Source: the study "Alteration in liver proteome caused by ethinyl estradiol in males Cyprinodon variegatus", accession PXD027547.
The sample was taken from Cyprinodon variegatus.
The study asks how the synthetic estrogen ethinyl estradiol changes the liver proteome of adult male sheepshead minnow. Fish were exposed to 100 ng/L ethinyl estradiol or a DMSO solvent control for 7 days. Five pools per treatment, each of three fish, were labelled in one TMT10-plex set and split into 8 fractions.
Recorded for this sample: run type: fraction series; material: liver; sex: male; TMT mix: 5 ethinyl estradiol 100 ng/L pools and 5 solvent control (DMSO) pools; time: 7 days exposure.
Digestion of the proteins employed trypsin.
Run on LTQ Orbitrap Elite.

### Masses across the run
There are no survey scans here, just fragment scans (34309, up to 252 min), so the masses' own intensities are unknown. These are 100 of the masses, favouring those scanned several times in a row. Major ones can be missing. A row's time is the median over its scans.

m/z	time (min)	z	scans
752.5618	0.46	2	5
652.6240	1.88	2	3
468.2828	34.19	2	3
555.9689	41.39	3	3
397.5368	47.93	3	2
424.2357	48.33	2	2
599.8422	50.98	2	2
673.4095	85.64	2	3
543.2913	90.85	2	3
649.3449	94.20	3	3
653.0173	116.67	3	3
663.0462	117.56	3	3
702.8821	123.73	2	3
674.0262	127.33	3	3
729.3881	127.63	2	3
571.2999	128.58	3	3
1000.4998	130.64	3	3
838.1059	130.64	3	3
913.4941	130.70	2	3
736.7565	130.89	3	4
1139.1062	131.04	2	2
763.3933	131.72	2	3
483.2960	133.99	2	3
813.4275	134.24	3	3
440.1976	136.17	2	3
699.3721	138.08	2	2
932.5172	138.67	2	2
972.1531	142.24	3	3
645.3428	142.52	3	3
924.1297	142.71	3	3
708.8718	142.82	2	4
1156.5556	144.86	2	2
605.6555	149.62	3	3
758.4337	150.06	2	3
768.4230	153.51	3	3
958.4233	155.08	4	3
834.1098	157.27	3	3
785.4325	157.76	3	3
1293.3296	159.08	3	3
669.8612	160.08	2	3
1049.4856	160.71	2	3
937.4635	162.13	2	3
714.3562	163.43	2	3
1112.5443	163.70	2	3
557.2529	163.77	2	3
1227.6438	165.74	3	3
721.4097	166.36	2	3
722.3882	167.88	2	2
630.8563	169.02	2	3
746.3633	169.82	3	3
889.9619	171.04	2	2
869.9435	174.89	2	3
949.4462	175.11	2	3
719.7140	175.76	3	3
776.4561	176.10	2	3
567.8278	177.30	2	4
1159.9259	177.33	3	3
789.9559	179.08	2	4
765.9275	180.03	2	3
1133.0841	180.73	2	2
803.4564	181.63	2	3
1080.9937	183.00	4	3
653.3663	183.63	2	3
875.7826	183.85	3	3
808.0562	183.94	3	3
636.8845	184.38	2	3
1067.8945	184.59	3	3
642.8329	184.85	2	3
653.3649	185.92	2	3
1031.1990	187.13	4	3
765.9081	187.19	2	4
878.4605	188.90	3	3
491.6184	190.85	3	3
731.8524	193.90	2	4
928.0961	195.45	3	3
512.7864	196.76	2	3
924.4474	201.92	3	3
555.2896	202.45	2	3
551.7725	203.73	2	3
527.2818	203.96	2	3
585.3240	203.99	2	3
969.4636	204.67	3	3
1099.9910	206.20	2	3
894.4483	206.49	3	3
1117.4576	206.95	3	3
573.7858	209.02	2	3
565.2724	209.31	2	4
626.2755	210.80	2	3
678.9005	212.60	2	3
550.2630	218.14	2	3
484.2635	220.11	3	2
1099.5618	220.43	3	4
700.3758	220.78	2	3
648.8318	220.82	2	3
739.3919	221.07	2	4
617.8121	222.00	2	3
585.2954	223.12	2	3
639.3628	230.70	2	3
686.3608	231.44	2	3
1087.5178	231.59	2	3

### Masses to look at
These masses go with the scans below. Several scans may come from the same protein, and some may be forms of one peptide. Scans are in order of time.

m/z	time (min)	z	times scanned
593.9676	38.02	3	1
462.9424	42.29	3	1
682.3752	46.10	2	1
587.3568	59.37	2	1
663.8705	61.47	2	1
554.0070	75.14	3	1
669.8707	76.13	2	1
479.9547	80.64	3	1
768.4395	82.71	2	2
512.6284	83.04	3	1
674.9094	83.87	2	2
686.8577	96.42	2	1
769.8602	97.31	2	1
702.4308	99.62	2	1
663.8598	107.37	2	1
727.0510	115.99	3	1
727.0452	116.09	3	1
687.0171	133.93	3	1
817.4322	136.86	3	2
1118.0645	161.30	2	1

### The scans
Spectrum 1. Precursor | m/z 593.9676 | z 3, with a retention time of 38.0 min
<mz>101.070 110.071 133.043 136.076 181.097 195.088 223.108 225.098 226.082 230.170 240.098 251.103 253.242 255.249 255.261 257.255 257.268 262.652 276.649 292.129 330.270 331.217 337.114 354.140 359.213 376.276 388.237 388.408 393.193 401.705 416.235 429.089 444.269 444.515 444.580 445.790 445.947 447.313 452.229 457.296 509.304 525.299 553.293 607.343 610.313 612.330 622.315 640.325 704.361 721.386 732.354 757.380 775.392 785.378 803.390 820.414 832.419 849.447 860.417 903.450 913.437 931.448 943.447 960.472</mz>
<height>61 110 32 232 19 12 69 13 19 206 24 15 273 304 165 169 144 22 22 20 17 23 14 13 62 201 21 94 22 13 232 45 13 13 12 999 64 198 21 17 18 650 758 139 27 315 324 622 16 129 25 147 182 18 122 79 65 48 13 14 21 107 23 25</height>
Call: (+229.16)-EGHSYQQNC(+57.02)AK(+229.16), 0.99
Assigned peaks: 376.276 y1; 447.313 y2; 607.343 y3; 721.386 y4; 849.447 y5; 359.213 b1; 416.235 b2; 553.293 b3; 640.325 b4; 803.390 b5; 931.448 b6; 704.361 y4-NH3; 832.419 y5-NH3; 960.472 y6-NH3; 622.315 b4-H2O; 785.378 b5-H2O; 393.193 b5-H2O 2+; 913.437 b6-H2O; 331.217 a1; 388.237 a2; 525.299 a3; 612.330 a4; 775.392 a5; 903.450 a6; 195.088 int(GH); 223.108 int(SY-CO); 225.098 int(HS); 251.103 int(SY); 292.129 int(YQ); 101.070 imm. Q; 110.071 imm. H; 133.043 imm. C(cam); 136.076 imm. Y; 230.170 cleaved tag

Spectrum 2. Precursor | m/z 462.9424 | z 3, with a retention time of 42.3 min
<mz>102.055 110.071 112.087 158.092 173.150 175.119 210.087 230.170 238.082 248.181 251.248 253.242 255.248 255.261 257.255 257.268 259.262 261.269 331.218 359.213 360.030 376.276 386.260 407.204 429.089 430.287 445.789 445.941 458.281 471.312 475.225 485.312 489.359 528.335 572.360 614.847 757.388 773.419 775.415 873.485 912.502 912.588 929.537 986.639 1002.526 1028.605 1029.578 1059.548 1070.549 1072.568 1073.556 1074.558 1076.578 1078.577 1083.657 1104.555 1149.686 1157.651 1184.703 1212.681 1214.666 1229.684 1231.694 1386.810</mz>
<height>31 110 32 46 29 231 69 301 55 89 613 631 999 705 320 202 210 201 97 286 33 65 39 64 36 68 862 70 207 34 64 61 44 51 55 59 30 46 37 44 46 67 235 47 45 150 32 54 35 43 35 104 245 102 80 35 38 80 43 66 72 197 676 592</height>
Call: (+229.16)-EVPK(+229.16)GNER, 0.99
Assigned peaks: 175.119 y1; 475.225 y4; 929.537 y6; 1028.605 y7; 359.213 b1; 458.281 b2; 912.588 b4; 485.312 b5 2+; 1083.657 b6; 158.092 y1-NH3; 912.502 y6-NH3; 331.218 a1; 430.287 a2; 1386.810 prec; 102.055 imm. E; 112.087 imm. R-NH3; 230.170 cleaved tag

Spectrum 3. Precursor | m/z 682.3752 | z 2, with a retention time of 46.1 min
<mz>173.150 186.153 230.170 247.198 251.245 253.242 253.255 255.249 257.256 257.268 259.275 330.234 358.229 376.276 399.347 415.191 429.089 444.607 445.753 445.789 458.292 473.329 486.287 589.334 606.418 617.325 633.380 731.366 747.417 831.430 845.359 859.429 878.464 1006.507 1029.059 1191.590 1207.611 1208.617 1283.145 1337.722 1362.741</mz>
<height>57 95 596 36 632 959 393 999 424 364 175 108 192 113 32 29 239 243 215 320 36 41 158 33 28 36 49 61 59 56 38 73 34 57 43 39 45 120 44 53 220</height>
Call: (+229.16)-QQMQNEK(+229.16), 0.75 / (+229.16)-QQMNQEK(+229.16), 0.15
Assigned peaks (top candidate): 376.276 y1; 747.417 y4; 878.464 y5; 1006.507 y6; 358.229 b1; 486.287 b2; 617.325 b3; 859.429 b5; 330.234 a1; 458.292 a2; 589.334 a3; 831.430 a5; 230.170 cleaved tag

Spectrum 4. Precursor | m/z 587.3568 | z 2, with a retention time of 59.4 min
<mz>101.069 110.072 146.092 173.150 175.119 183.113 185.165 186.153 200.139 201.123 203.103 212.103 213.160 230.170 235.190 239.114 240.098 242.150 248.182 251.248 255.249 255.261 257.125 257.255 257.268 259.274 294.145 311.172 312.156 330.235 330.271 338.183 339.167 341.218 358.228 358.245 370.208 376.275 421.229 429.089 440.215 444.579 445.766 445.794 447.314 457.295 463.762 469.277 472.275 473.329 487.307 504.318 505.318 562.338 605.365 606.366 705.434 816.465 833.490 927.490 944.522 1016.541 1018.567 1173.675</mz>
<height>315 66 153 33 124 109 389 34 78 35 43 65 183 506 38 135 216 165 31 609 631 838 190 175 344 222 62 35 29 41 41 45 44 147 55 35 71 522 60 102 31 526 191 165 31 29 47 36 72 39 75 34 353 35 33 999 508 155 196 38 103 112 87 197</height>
Call: VLQQVTEK(+229.16), 0.99
Assigned peaks: 376.275 y1; 505.318 y2; 606.366 y3; 705.434 y4; 833.490 y5; 213.160 b2; 341.218 b3; 469.277 b4; 487.307 y2-H2O; 816.465 y5-NH3; 944.522 y6-NH3; 472.275 y6-H2O 2+; 185.165 a2; 370.208 int(LQQ); 101.069 imm. Q; 230.170 cleaved tag

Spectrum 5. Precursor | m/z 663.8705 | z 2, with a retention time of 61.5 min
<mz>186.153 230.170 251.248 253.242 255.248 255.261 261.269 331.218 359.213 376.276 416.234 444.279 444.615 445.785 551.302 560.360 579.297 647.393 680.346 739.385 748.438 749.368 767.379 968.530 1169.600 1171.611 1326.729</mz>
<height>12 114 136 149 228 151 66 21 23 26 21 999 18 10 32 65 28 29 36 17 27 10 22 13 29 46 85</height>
Call: (+229.16)-EGYTSPSK(+229.16), 0.90
Assigned peaks: 376.276 y1; 560.360 y3; 647.393 y4; 748.438 y5; 968.530 y7; 359.213 b1; 416.234 b2; 579.297 b3; 680.346 b4; 767.379 b5; 749.368 b5-H2O; 331.218 a1; 551.302 a3; 739.385 a5; 1326.729 prec; 230.170 cleaved tag

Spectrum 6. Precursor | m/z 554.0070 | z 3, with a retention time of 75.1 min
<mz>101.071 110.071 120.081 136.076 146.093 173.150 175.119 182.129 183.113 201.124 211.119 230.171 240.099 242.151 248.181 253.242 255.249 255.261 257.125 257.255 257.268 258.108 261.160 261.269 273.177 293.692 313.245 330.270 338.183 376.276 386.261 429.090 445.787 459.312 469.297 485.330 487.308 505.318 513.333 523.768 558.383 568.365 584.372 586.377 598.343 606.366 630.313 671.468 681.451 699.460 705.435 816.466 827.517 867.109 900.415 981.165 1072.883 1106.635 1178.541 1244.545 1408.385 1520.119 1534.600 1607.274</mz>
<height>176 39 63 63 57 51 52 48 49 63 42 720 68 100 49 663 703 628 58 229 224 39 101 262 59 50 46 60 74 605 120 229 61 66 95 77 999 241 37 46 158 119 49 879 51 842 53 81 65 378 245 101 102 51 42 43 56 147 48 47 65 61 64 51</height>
Against scan 4, the neutral mass is about 486.30 Da heavier. The peaks in common include that scan's y1, y2, y3 and y4. Moved by the same mass: scan 4's b2 to 699.460 (b4 here), b3 to 827.517 (b5 here).
Call: EK(+229.16)VLQQVTEK(+229.16), 0.99
Assigned peaks: 376.276 y1; 505.318 y2; 606.366 y3; 705.435 y4; 487.308 b2; 586.377 b3; 293.692 b3 2+; 699.460 b4; 827.517 b5; 816.466 y5-NH3; 469.297 b2-H2O; 568.365 b3-H2O; 681.451 b4-H2O; 459.312 a2; 558.383 a3; 671.468 a4; 183.113 int(VT-H2O); 201.124 int(VT); 242.151 int(LQ); 257.125 int(QQ); 101.071 imm. Q; 230.171 cleaved tag

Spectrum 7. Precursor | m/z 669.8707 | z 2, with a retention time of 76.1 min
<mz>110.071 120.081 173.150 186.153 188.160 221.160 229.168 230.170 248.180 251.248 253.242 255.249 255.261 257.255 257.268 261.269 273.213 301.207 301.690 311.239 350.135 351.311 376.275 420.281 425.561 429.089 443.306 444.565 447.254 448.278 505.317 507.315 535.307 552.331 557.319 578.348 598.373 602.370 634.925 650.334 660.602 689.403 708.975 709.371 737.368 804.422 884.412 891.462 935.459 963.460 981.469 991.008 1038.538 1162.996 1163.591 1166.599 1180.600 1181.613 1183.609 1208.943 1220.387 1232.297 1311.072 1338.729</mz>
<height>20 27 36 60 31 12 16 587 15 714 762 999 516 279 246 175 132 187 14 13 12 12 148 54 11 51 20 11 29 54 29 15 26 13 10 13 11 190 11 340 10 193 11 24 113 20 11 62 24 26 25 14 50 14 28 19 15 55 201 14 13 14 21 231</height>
Call: (+229.16)-AFSDSPEK(+229.16), 0.99
Assigned peaks: 376.275 y1; 505.317 y2; 602.370 y3; 689.403 y4; 804.422 y5; 891.462 y6; 1038.538 y7; 301.207 b1; 448.278 b2; 535.307 b3; 650.334 b4; 737.368 b5; 963.460 b7; 273.213 a1; 420.281 a2; 507.315 a3; 709.371 a5; 1338.729 prec; 350.135 int(FSD); 120.081 imm. F; 230.170 cleaved tag

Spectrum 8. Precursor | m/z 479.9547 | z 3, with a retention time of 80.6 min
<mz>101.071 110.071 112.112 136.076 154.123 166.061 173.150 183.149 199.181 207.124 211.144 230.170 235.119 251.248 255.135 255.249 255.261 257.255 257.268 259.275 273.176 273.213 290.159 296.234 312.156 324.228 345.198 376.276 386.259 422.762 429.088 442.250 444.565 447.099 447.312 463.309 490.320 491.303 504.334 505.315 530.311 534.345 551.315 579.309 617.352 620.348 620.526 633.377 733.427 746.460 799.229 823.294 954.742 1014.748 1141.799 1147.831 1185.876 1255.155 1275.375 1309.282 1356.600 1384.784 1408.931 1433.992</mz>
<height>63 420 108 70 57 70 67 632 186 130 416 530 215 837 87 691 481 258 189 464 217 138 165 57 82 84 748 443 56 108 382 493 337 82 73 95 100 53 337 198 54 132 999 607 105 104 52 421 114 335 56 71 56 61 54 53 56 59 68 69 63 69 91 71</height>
Call: (+229.16)-DPHILEGAK(+229.16), 0.99
Assigned peaks: 376.276 y1; 447.312 y2; 504.334 y3; 633.377 y4; 746.460 y5; 345.198 b1; 442.250 b2; 579.309 b3; 290.159 b3 2+; 551.315 a3; 110.071 imm. H; 230.170 cleaved tag

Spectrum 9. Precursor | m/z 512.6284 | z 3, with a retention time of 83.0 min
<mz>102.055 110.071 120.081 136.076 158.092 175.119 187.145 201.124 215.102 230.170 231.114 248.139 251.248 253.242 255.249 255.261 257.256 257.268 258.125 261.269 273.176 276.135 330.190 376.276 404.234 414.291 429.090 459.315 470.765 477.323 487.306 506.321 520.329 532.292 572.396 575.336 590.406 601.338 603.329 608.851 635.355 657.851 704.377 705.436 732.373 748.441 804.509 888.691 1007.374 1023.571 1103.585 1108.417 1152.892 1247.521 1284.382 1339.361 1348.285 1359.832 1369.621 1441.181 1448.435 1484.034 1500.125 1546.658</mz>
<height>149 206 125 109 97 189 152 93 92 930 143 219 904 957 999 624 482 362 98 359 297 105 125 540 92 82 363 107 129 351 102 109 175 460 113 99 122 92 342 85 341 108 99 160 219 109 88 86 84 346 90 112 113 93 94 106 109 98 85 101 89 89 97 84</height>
Call: (+229.16)-SSQAEVDLTK(+229.16), 0.99
Assigned peaks: 376.276 y1; 477.323 y2; 590.406 y3; 705.436 y4; 804.509 y5; 404.234 b2; 532.292 b3; 603.329 b4; 732.373 b5; 459.315 y2-H2O; 572.396 y3-H2O; 601.338 y9-H2O 2+; 575.336 a4; 704.377 a5; 102.055 imm. E; 230.170 cleaved tag

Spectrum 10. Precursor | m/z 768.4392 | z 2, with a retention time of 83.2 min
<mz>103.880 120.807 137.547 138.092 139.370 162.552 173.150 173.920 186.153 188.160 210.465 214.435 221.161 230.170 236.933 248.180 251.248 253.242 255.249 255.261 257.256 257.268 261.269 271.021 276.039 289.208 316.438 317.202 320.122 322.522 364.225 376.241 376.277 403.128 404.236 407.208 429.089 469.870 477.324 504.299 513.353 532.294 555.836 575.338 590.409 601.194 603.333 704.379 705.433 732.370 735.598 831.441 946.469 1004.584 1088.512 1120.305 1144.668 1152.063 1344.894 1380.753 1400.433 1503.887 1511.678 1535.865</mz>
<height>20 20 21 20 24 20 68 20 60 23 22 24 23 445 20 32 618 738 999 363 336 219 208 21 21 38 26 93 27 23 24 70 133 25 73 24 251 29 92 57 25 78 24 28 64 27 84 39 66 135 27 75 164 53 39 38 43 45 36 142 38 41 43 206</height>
The same neutral mass as scan 9, at another charge and at about the same time. Recurring here: scan 9's b2, b3, b4, b5, y1, y2, y3 and y4.
Call: (+229.16)-SSQAEVDLTK(+229.16), 0.99
Assigned peaks: 376.277 y1; 477.324 y2; 590.409 y3; 705.433 y4; 1004.584 y7; 317.202 b1; 404.236 b2; 532.294 b3; 603.333 b4; 732.370 b5; 831.441 b6; 946.469 b7; 289.208 a1; 376.241 a2; 504.299 a3; 575.338 a4; 704.379 a5; 1535.865 prec; 230.170 cleaved tag

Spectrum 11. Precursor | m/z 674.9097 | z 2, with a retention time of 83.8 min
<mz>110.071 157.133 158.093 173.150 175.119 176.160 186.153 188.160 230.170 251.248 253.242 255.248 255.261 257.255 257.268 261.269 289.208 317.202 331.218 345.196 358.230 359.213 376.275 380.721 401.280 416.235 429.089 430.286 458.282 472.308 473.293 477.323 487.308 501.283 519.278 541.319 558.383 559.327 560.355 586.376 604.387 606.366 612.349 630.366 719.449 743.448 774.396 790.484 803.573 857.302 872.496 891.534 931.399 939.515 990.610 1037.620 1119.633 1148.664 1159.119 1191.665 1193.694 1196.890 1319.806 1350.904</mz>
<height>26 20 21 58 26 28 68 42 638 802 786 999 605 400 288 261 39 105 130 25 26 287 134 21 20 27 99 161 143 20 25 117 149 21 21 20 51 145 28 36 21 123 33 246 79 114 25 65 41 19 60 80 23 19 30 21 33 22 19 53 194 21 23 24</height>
Call: (+229.16)-EVTAIETK(+229.16), 0.99
Assigned peaks: 376.275 y1; 477.323 y2; 606.366 y3; 719.449 y4; 790.484 y5; 891.534 y6; 990.610 y7; 359.213 b1; 458.282 b2; 559.327 b3; 630.366 b4; 743.448 b5; 872.496 b6; 541.319 b3-H2O; 612.349 b4-H2O; 331.218 a1; 430.286 a2; 230.170 cleaved tag

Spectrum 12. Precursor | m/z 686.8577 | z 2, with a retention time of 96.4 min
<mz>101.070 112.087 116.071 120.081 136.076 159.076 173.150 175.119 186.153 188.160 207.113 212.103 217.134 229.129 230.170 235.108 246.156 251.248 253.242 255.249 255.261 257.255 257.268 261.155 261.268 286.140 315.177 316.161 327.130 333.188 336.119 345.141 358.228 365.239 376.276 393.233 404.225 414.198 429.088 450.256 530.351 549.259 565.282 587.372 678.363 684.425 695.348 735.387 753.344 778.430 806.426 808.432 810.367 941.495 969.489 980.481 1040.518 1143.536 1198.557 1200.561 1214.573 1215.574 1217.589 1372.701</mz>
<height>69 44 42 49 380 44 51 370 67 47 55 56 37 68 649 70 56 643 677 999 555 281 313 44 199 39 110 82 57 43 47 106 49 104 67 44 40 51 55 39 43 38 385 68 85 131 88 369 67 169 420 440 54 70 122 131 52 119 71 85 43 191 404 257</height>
Call: (+229.16)-YGDLGAYASAR, 0.99
Assigned peaks: 175.119 y1; 246.156 y2; 333.188 y3; 404.225 y4; 695.348 y7; 808.432 y8; 980.481 y10; 393.233 b1; 450.256 b2; 565.282 b3; 678.363 b4; 735.387 b5; 806.426 b6; 969.489 b7; 1040.518 b8; 229.129 y2-NH3; 315.177 y3-H2O; 316.161 y3-NH3; 365.239 a1; 778.430 a6; 941.495 a7; 1372.701 prec; 286.140 int(GDL); 112.087 imm. R-NH3; 136.076 imm. Y; 230.170 cleaved tag

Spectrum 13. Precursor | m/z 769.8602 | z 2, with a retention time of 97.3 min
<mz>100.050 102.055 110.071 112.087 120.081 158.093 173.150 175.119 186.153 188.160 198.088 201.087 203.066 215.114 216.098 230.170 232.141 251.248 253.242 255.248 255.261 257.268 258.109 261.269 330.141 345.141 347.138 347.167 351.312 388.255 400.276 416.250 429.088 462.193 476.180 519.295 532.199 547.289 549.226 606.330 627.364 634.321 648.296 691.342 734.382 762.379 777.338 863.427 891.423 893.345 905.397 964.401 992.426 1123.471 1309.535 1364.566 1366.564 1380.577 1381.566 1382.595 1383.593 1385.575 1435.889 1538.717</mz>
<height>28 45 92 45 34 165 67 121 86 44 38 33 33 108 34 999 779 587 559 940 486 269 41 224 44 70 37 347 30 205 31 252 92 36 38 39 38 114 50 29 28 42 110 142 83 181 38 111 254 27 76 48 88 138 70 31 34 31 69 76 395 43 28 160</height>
Call: (+229.16)-WMSGAEVSDDGR, 0.99
Assigned peaks: 175.119 y1; 232.141 y2; 347.167 y3; 462.193 y4; 549.226 y5; 648.296 y6; 777.338 y7; 905.397 y9; 992.426 y10; 1123.471 y11; 416.250 b1; 547.289 b2; 634.321 b3; 691.342 b4; 762.379 b5; 891.423 b6; 158.093 y1-NH3; 215.114 y2-NH3; 330.141 y3-NH3; 532.199 y5-NH3; 388.255 a1; 519.295 a2; 606.330 a3; 734.382 a5; 863.427 a6; 1538.717 prec; 198.088 int(SGA-H2O); 216.098 int(SGA); 258.109 int(GAE); 345.141 int(SGAE); 347.138 int(MSGA); 102.055 imm. E; 112.087 imm. R-NH3; 230.170 cleaved tag

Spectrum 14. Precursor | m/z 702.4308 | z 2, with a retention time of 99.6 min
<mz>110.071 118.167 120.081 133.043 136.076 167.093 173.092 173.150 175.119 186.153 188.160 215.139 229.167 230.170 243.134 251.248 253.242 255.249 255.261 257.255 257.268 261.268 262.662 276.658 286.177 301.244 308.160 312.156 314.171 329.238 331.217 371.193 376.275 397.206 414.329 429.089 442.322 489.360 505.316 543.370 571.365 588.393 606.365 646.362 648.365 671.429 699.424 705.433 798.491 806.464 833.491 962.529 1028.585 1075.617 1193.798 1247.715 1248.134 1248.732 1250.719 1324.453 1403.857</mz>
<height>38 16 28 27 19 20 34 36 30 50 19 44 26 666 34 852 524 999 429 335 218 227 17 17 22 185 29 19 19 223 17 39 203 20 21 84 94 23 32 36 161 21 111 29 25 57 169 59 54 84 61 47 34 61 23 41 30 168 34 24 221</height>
Compared with scan 4, this peptide measures about 230.15 Da heavier. Recurring here: scan 4's y1, y2, y3, y4 and y5. Moved by the same mass: scan 4's b3 to 571.365, b4 to 699.424.
Call: (+229.16)-VLQ(+0.98)QVTEK(+229.16), 0.99
Assigned peaks: 376.275 y1; 505.316 y2; 606.365 y3; 705.433 y4; 833.491 y5; 962.529 y6; 1075.617 y7; 329.238 b1; 442.322 b2; 571.365 b3; 699.424 b4; 798.491 b5; 1028.585 b7; 301.244 a1; 414.329 a2; 543.370 a3; 671.429 a4; 1403.857 prec; 371.193 int(LQ(+0.98)Q); 230.170 cleaved tag

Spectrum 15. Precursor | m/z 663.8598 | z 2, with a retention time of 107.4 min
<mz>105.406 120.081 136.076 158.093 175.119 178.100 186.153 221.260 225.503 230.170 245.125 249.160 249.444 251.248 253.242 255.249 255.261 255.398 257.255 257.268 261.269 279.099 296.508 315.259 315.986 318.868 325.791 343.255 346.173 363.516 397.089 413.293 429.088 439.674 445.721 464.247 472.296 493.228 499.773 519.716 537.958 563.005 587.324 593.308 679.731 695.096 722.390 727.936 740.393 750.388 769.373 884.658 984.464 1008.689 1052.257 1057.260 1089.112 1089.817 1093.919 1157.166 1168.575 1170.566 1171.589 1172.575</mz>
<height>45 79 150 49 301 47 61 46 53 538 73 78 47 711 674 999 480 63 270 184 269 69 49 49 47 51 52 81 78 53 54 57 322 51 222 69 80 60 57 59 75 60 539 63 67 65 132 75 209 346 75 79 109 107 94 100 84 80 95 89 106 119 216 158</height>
Call: (+229.16)-LEDYITTSR, 0.99
Assigned peaks: 175.119 y1; 464.247 y4; 740.393 y6; 984.464 y8; 343.255 b1; 472.296 b2; 587.324 b3; 750.388 b4; 158.093 y1-NH3; 245.125 y2-NH3; 346.173 y3-NH3; 722.390 y6-H2O; 315.259 a1; 493.228 int(DYIT); 136.076 imm. Y; 230.170 cleaved tag

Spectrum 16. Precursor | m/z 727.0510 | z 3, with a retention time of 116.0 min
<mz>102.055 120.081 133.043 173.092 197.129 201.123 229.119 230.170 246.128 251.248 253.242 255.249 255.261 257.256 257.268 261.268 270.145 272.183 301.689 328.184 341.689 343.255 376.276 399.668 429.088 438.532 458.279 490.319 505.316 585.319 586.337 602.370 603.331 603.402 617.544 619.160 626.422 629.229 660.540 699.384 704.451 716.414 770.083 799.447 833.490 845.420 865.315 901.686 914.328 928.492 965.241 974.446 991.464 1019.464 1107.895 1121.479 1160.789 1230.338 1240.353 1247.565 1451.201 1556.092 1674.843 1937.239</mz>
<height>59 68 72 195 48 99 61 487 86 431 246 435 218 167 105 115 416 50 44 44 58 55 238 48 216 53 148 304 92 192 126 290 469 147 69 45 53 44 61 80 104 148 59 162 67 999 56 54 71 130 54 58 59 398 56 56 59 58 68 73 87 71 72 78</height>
Call: (+229.16)-AASGSPVEFDC(+57.02)INPEK(+229.16), 0.90
Assigned peaks: 376.276 y1; 505.316 y2; 602.370 y3; 301.689 y3 2+; 716.414 y4; 603.331 b5; 799.447 b7; 928.492 b8; 699.384 y4-NH3; 585.319 b5-H2O; 102.055 imm. E; 120.081 imm. F; 133.043 imm. C(cam); 230.170 cleaved tag

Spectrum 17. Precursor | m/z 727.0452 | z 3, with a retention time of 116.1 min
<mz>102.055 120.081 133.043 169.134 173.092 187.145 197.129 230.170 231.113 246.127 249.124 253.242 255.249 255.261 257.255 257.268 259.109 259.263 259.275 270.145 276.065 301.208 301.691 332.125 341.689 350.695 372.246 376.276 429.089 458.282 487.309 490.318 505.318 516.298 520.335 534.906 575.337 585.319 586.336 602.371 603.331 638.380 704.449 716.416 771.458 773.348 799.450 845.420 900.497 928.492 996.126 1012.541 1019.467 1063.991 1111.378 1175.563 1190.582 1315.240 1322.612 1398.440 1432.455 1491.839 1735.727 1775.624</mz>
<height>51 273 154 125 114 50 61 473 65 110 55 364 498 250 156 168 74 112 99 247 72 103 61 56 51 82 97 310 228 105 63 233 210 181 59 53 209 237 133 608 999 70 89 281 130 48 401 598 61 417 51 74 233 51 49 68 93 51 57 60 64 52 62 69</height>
Same precursor as scan 16 and at about the same time. Recurring here: that scan's b5, b7, b8, y1, y2, y3, y3 2+ and y4.
Call: (+229.16)-AASGSPVEFDC(+57.02)INPEK(+229.16), 0.99
Assigned peaks: 376.276 y1; 505.318 y2; 602.371 y3; 301.691 y3 2+; 716.416 y4; 301.208 b1; 372.246 b2; 516.298 b4; 603.331 b5; 799.450 b7; 928.492 b8; 1190.582 b10; 487.309 y2-H2O; 585.319 b5-H2O; 575.337 a5; 771.458 a7; 900.497 a8; 169.134 int(PV-CO); 197.129 int(PV); 276.065 int(DC(+57.02)); 102.055 imm. E; 120.081 imm. F; 133.043 imm. C(cam); 230.170 cleaved tag

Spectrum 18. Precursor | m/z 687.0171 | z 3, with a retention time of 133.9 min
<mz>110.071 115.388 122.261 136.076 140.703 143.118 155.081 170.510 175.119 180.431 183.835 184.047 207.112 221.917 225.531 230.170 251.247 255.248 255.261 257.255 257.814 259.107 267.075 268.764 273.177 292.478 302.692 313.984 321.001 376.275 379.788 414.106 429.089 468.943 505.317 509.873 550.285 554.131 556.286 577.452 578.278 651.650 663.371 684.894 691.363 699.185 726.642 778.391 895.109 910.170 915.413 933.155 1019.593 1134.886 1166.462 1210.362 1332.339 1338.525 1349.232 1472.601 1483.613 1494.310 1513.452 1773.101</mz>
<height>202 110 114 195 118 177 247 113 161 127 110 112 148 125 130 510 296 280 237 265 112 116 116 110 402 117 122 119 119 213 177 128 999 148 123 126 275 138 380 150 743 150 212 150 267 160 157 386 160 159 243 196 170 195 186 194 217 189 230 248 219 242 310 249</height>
Call: (+229.16)-STC(+57.02)ISPGIVETEFAYR, 0.90
Assigned peaks: 175.119 y1; 556.286 y4; 915.413 y7; 578.278 b3; 691.363 b4; 778.391 b5; 550.285 a3; 663.371 a4; 136.076 imm. Y; 230.170 cleaved tag

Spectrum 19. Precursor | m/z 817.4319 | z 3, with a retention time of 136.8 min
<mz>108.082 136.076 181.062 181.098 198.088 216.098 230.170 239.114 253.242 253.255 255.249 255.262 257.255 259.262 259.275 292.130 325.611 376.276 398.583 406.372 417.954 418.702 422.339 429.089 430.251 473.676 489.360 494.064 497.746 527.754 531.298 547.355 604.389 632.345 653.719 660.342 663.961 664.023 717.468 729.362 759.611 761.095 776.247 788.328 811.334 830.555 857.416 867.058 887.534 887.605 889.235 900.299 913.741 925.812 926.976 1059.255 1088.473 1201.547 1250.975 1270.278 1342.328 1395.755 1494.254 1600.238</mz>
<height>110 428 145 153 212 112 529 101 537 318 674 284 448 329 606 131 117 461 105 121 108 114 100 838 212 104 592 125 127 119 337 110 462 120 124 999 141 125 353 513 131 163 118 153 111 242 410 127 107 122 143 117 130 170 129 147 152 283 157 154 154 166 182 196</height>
Call: no confident match

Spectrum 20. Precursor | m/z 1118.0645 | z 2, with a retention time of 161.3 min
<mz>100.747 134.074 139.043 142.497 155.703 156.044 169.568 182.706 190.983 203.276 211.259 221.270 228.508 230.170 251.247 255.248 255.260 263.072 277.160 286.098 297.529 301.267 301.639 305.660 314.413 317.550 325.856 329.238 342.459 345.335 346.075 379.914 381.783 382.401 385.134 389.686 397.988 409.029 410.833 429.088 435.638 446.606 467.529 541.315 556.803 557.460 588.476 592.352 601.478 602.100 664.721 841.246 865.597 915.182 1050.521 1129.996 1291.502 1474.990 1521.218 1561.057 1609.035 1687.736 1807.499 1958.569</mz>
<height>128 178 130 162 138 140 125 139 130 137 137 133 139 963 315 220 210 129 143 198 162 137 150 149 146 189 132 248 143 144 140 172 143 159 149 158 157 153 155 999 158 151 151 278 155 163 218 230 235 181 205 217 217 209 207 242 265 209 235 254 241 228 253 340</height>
Call: (+229.16)-VPDPYSWLEDPDSEK(+229.16), 0.60
Assigned peaks: 592.352 y3; 329.238 b1; 541.315 b3; 230.170 cleaved tag

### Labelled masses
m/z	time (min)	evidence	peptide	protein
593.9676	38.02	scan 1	(+229.16)-EGHSYQQNC(+57.02)AK(+229.16)	NADH dehydrogenase [ubiquinone] 1 beta subcomplex subunit 10 (A0A3Q2CAA4)
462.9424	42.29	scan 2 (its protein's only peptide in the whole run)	(+229.16)-EVPK(+229.16)GNER	Cathepsin K (A0A3Q2DBK8) (rests on one peptide)
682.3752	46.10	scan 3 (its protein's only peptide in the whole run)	(+229.16)-QQMQNEK(+229.16) (uncertain)	Thiaminase-2/PQQC domain-containing protein (A0A3Q2FV17), if the peptide is right (rests on one peptide)
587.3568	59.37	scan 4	VLQQVTEK(+229.16)	Hydroxysteroid (11-beta) dehydrogenase 1-like a (A0A3Q2EB19)
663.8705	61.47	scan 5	(+229.16)-EGYTSPSK(+229.16)	Prolyl endopeptidase (A0A3Q2C866)
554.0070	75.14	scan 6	EK(+229.16)VLQQVTEK(+229.16)	Hydroxysteroid (11-beta) dehydrogenase 1-like a (A0A3Q2EB19)
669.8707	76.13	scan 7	(+229.16)-AFSDSPEK(+229.16)	Dehydrogenase/reductase SDR family member 11 (A0A3Q2D9Y8)
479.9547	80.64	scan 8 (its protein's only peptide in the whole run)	(+229.16)-DPHILEGAK(+229.16)	SRA stem-loop interacting RNA binding protein (A0A3Q2CX79) (rests on one peptide)
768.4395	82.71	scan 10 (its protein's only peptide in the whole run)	(+229.16)-SSQAEVDLTK(+229.16)	Dimethylarginine dimethylaminohydrolase 1 (A0A3Q2DQJ3) (rests on one peptide)
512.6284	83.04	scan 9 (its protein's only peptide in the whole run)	(+229.16)-SSQAEVDLTK(+229.16)	Dimethylarginine dimethylaminohydrolase 1 (A0A3Q2DQJ3) (rests on one peptide)
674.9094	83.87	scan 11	(+229.16)-EVTAIETK(+229.16)	Structural maintenance of chromosomes protein (A0A3Q2G6I9)
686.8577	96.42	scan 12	(+229.16)-YGDLGAYASAR	NADH dehydrogenase [ubiquinone] 1 beta subcomplex subunit 10 (A0A3Q2CAA4)
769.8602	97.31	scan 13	(+229.16)-WMSGAEVSDDGR	Prolyl endopeptidase (A0A3Q2C866)
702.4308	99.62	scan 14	(+229.16)-VLQ(+0.98)QVTEK(+229.16)	Hydroxysteroid (11-beta) dehydrogenase 1-like a (A0A3Q2EB19)
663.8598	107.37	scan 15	(+229.16)-LEDYITTSR	Structural maintenance of chromosomes protein (A0A3Q2G6I9)
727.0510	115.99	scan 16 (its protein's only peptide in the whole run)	(+229.16)-AASGSPVEFDC(+57.02)INPEK(+229.16)	Copine-3 (A0A3Q2CA92) (rests on one peptide)
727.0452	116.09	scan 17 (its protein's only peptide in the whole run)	(+229.16)-AASGSPVEFDC(+57.02)INPEK(+229.16)	Copine-3 (A0A3Q2CA92) (rests on one peptide)
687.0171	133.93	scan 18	(+229.16)-STC(+57.02)ISPGIVETEFAYR	Dehydrogenase/reductase SDR family member 11 (A0A3Q2D9Y8)
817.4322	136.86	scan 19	not assigned	-
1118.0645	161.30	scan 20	(+229.16)-VPDPYSWLEDPDSEK(+229.16) (uncertain)	Prolyl endopeptidase (A0A3Q2C866), if the peptide is right

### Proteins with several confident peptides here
- Scans 1 and 12: 2 peptides of NADH dehydrogenase [ubiquinone] 1 beta subcomplex subunit 10 (A0A3Q2CAA4). These scans cover residues 155-165 and 181-191 of its 209 residues.
- Scans 4, 6 and 14: 2 peptides of Hydroxysteroid (11-beta) dehydrogenase 1-like a (A0A3Q2EB19). These scans cover residues 67-76 of its 287 residues.
- Scans 5 and 13: 2 peptides of Prolyl endopeptidase (A0A3Q2C866). These scans cover residues 233-244 and 539-546 of its 640 residues. Scan 20 may belong here too.
- Scans 7 and 18: 2 peptides of Dehydrogenase/reductase SDR family member 11 (A0A3Q2D9Y8). These scans cover residues 188-211 of its 255 residues.
- Scans 11 and 15: 2 peptides of Structural maintenance of chromosomes protein (A0A3Q2G6I9). These scans cover residues 438-446 and 911-918 of its 1231 residues.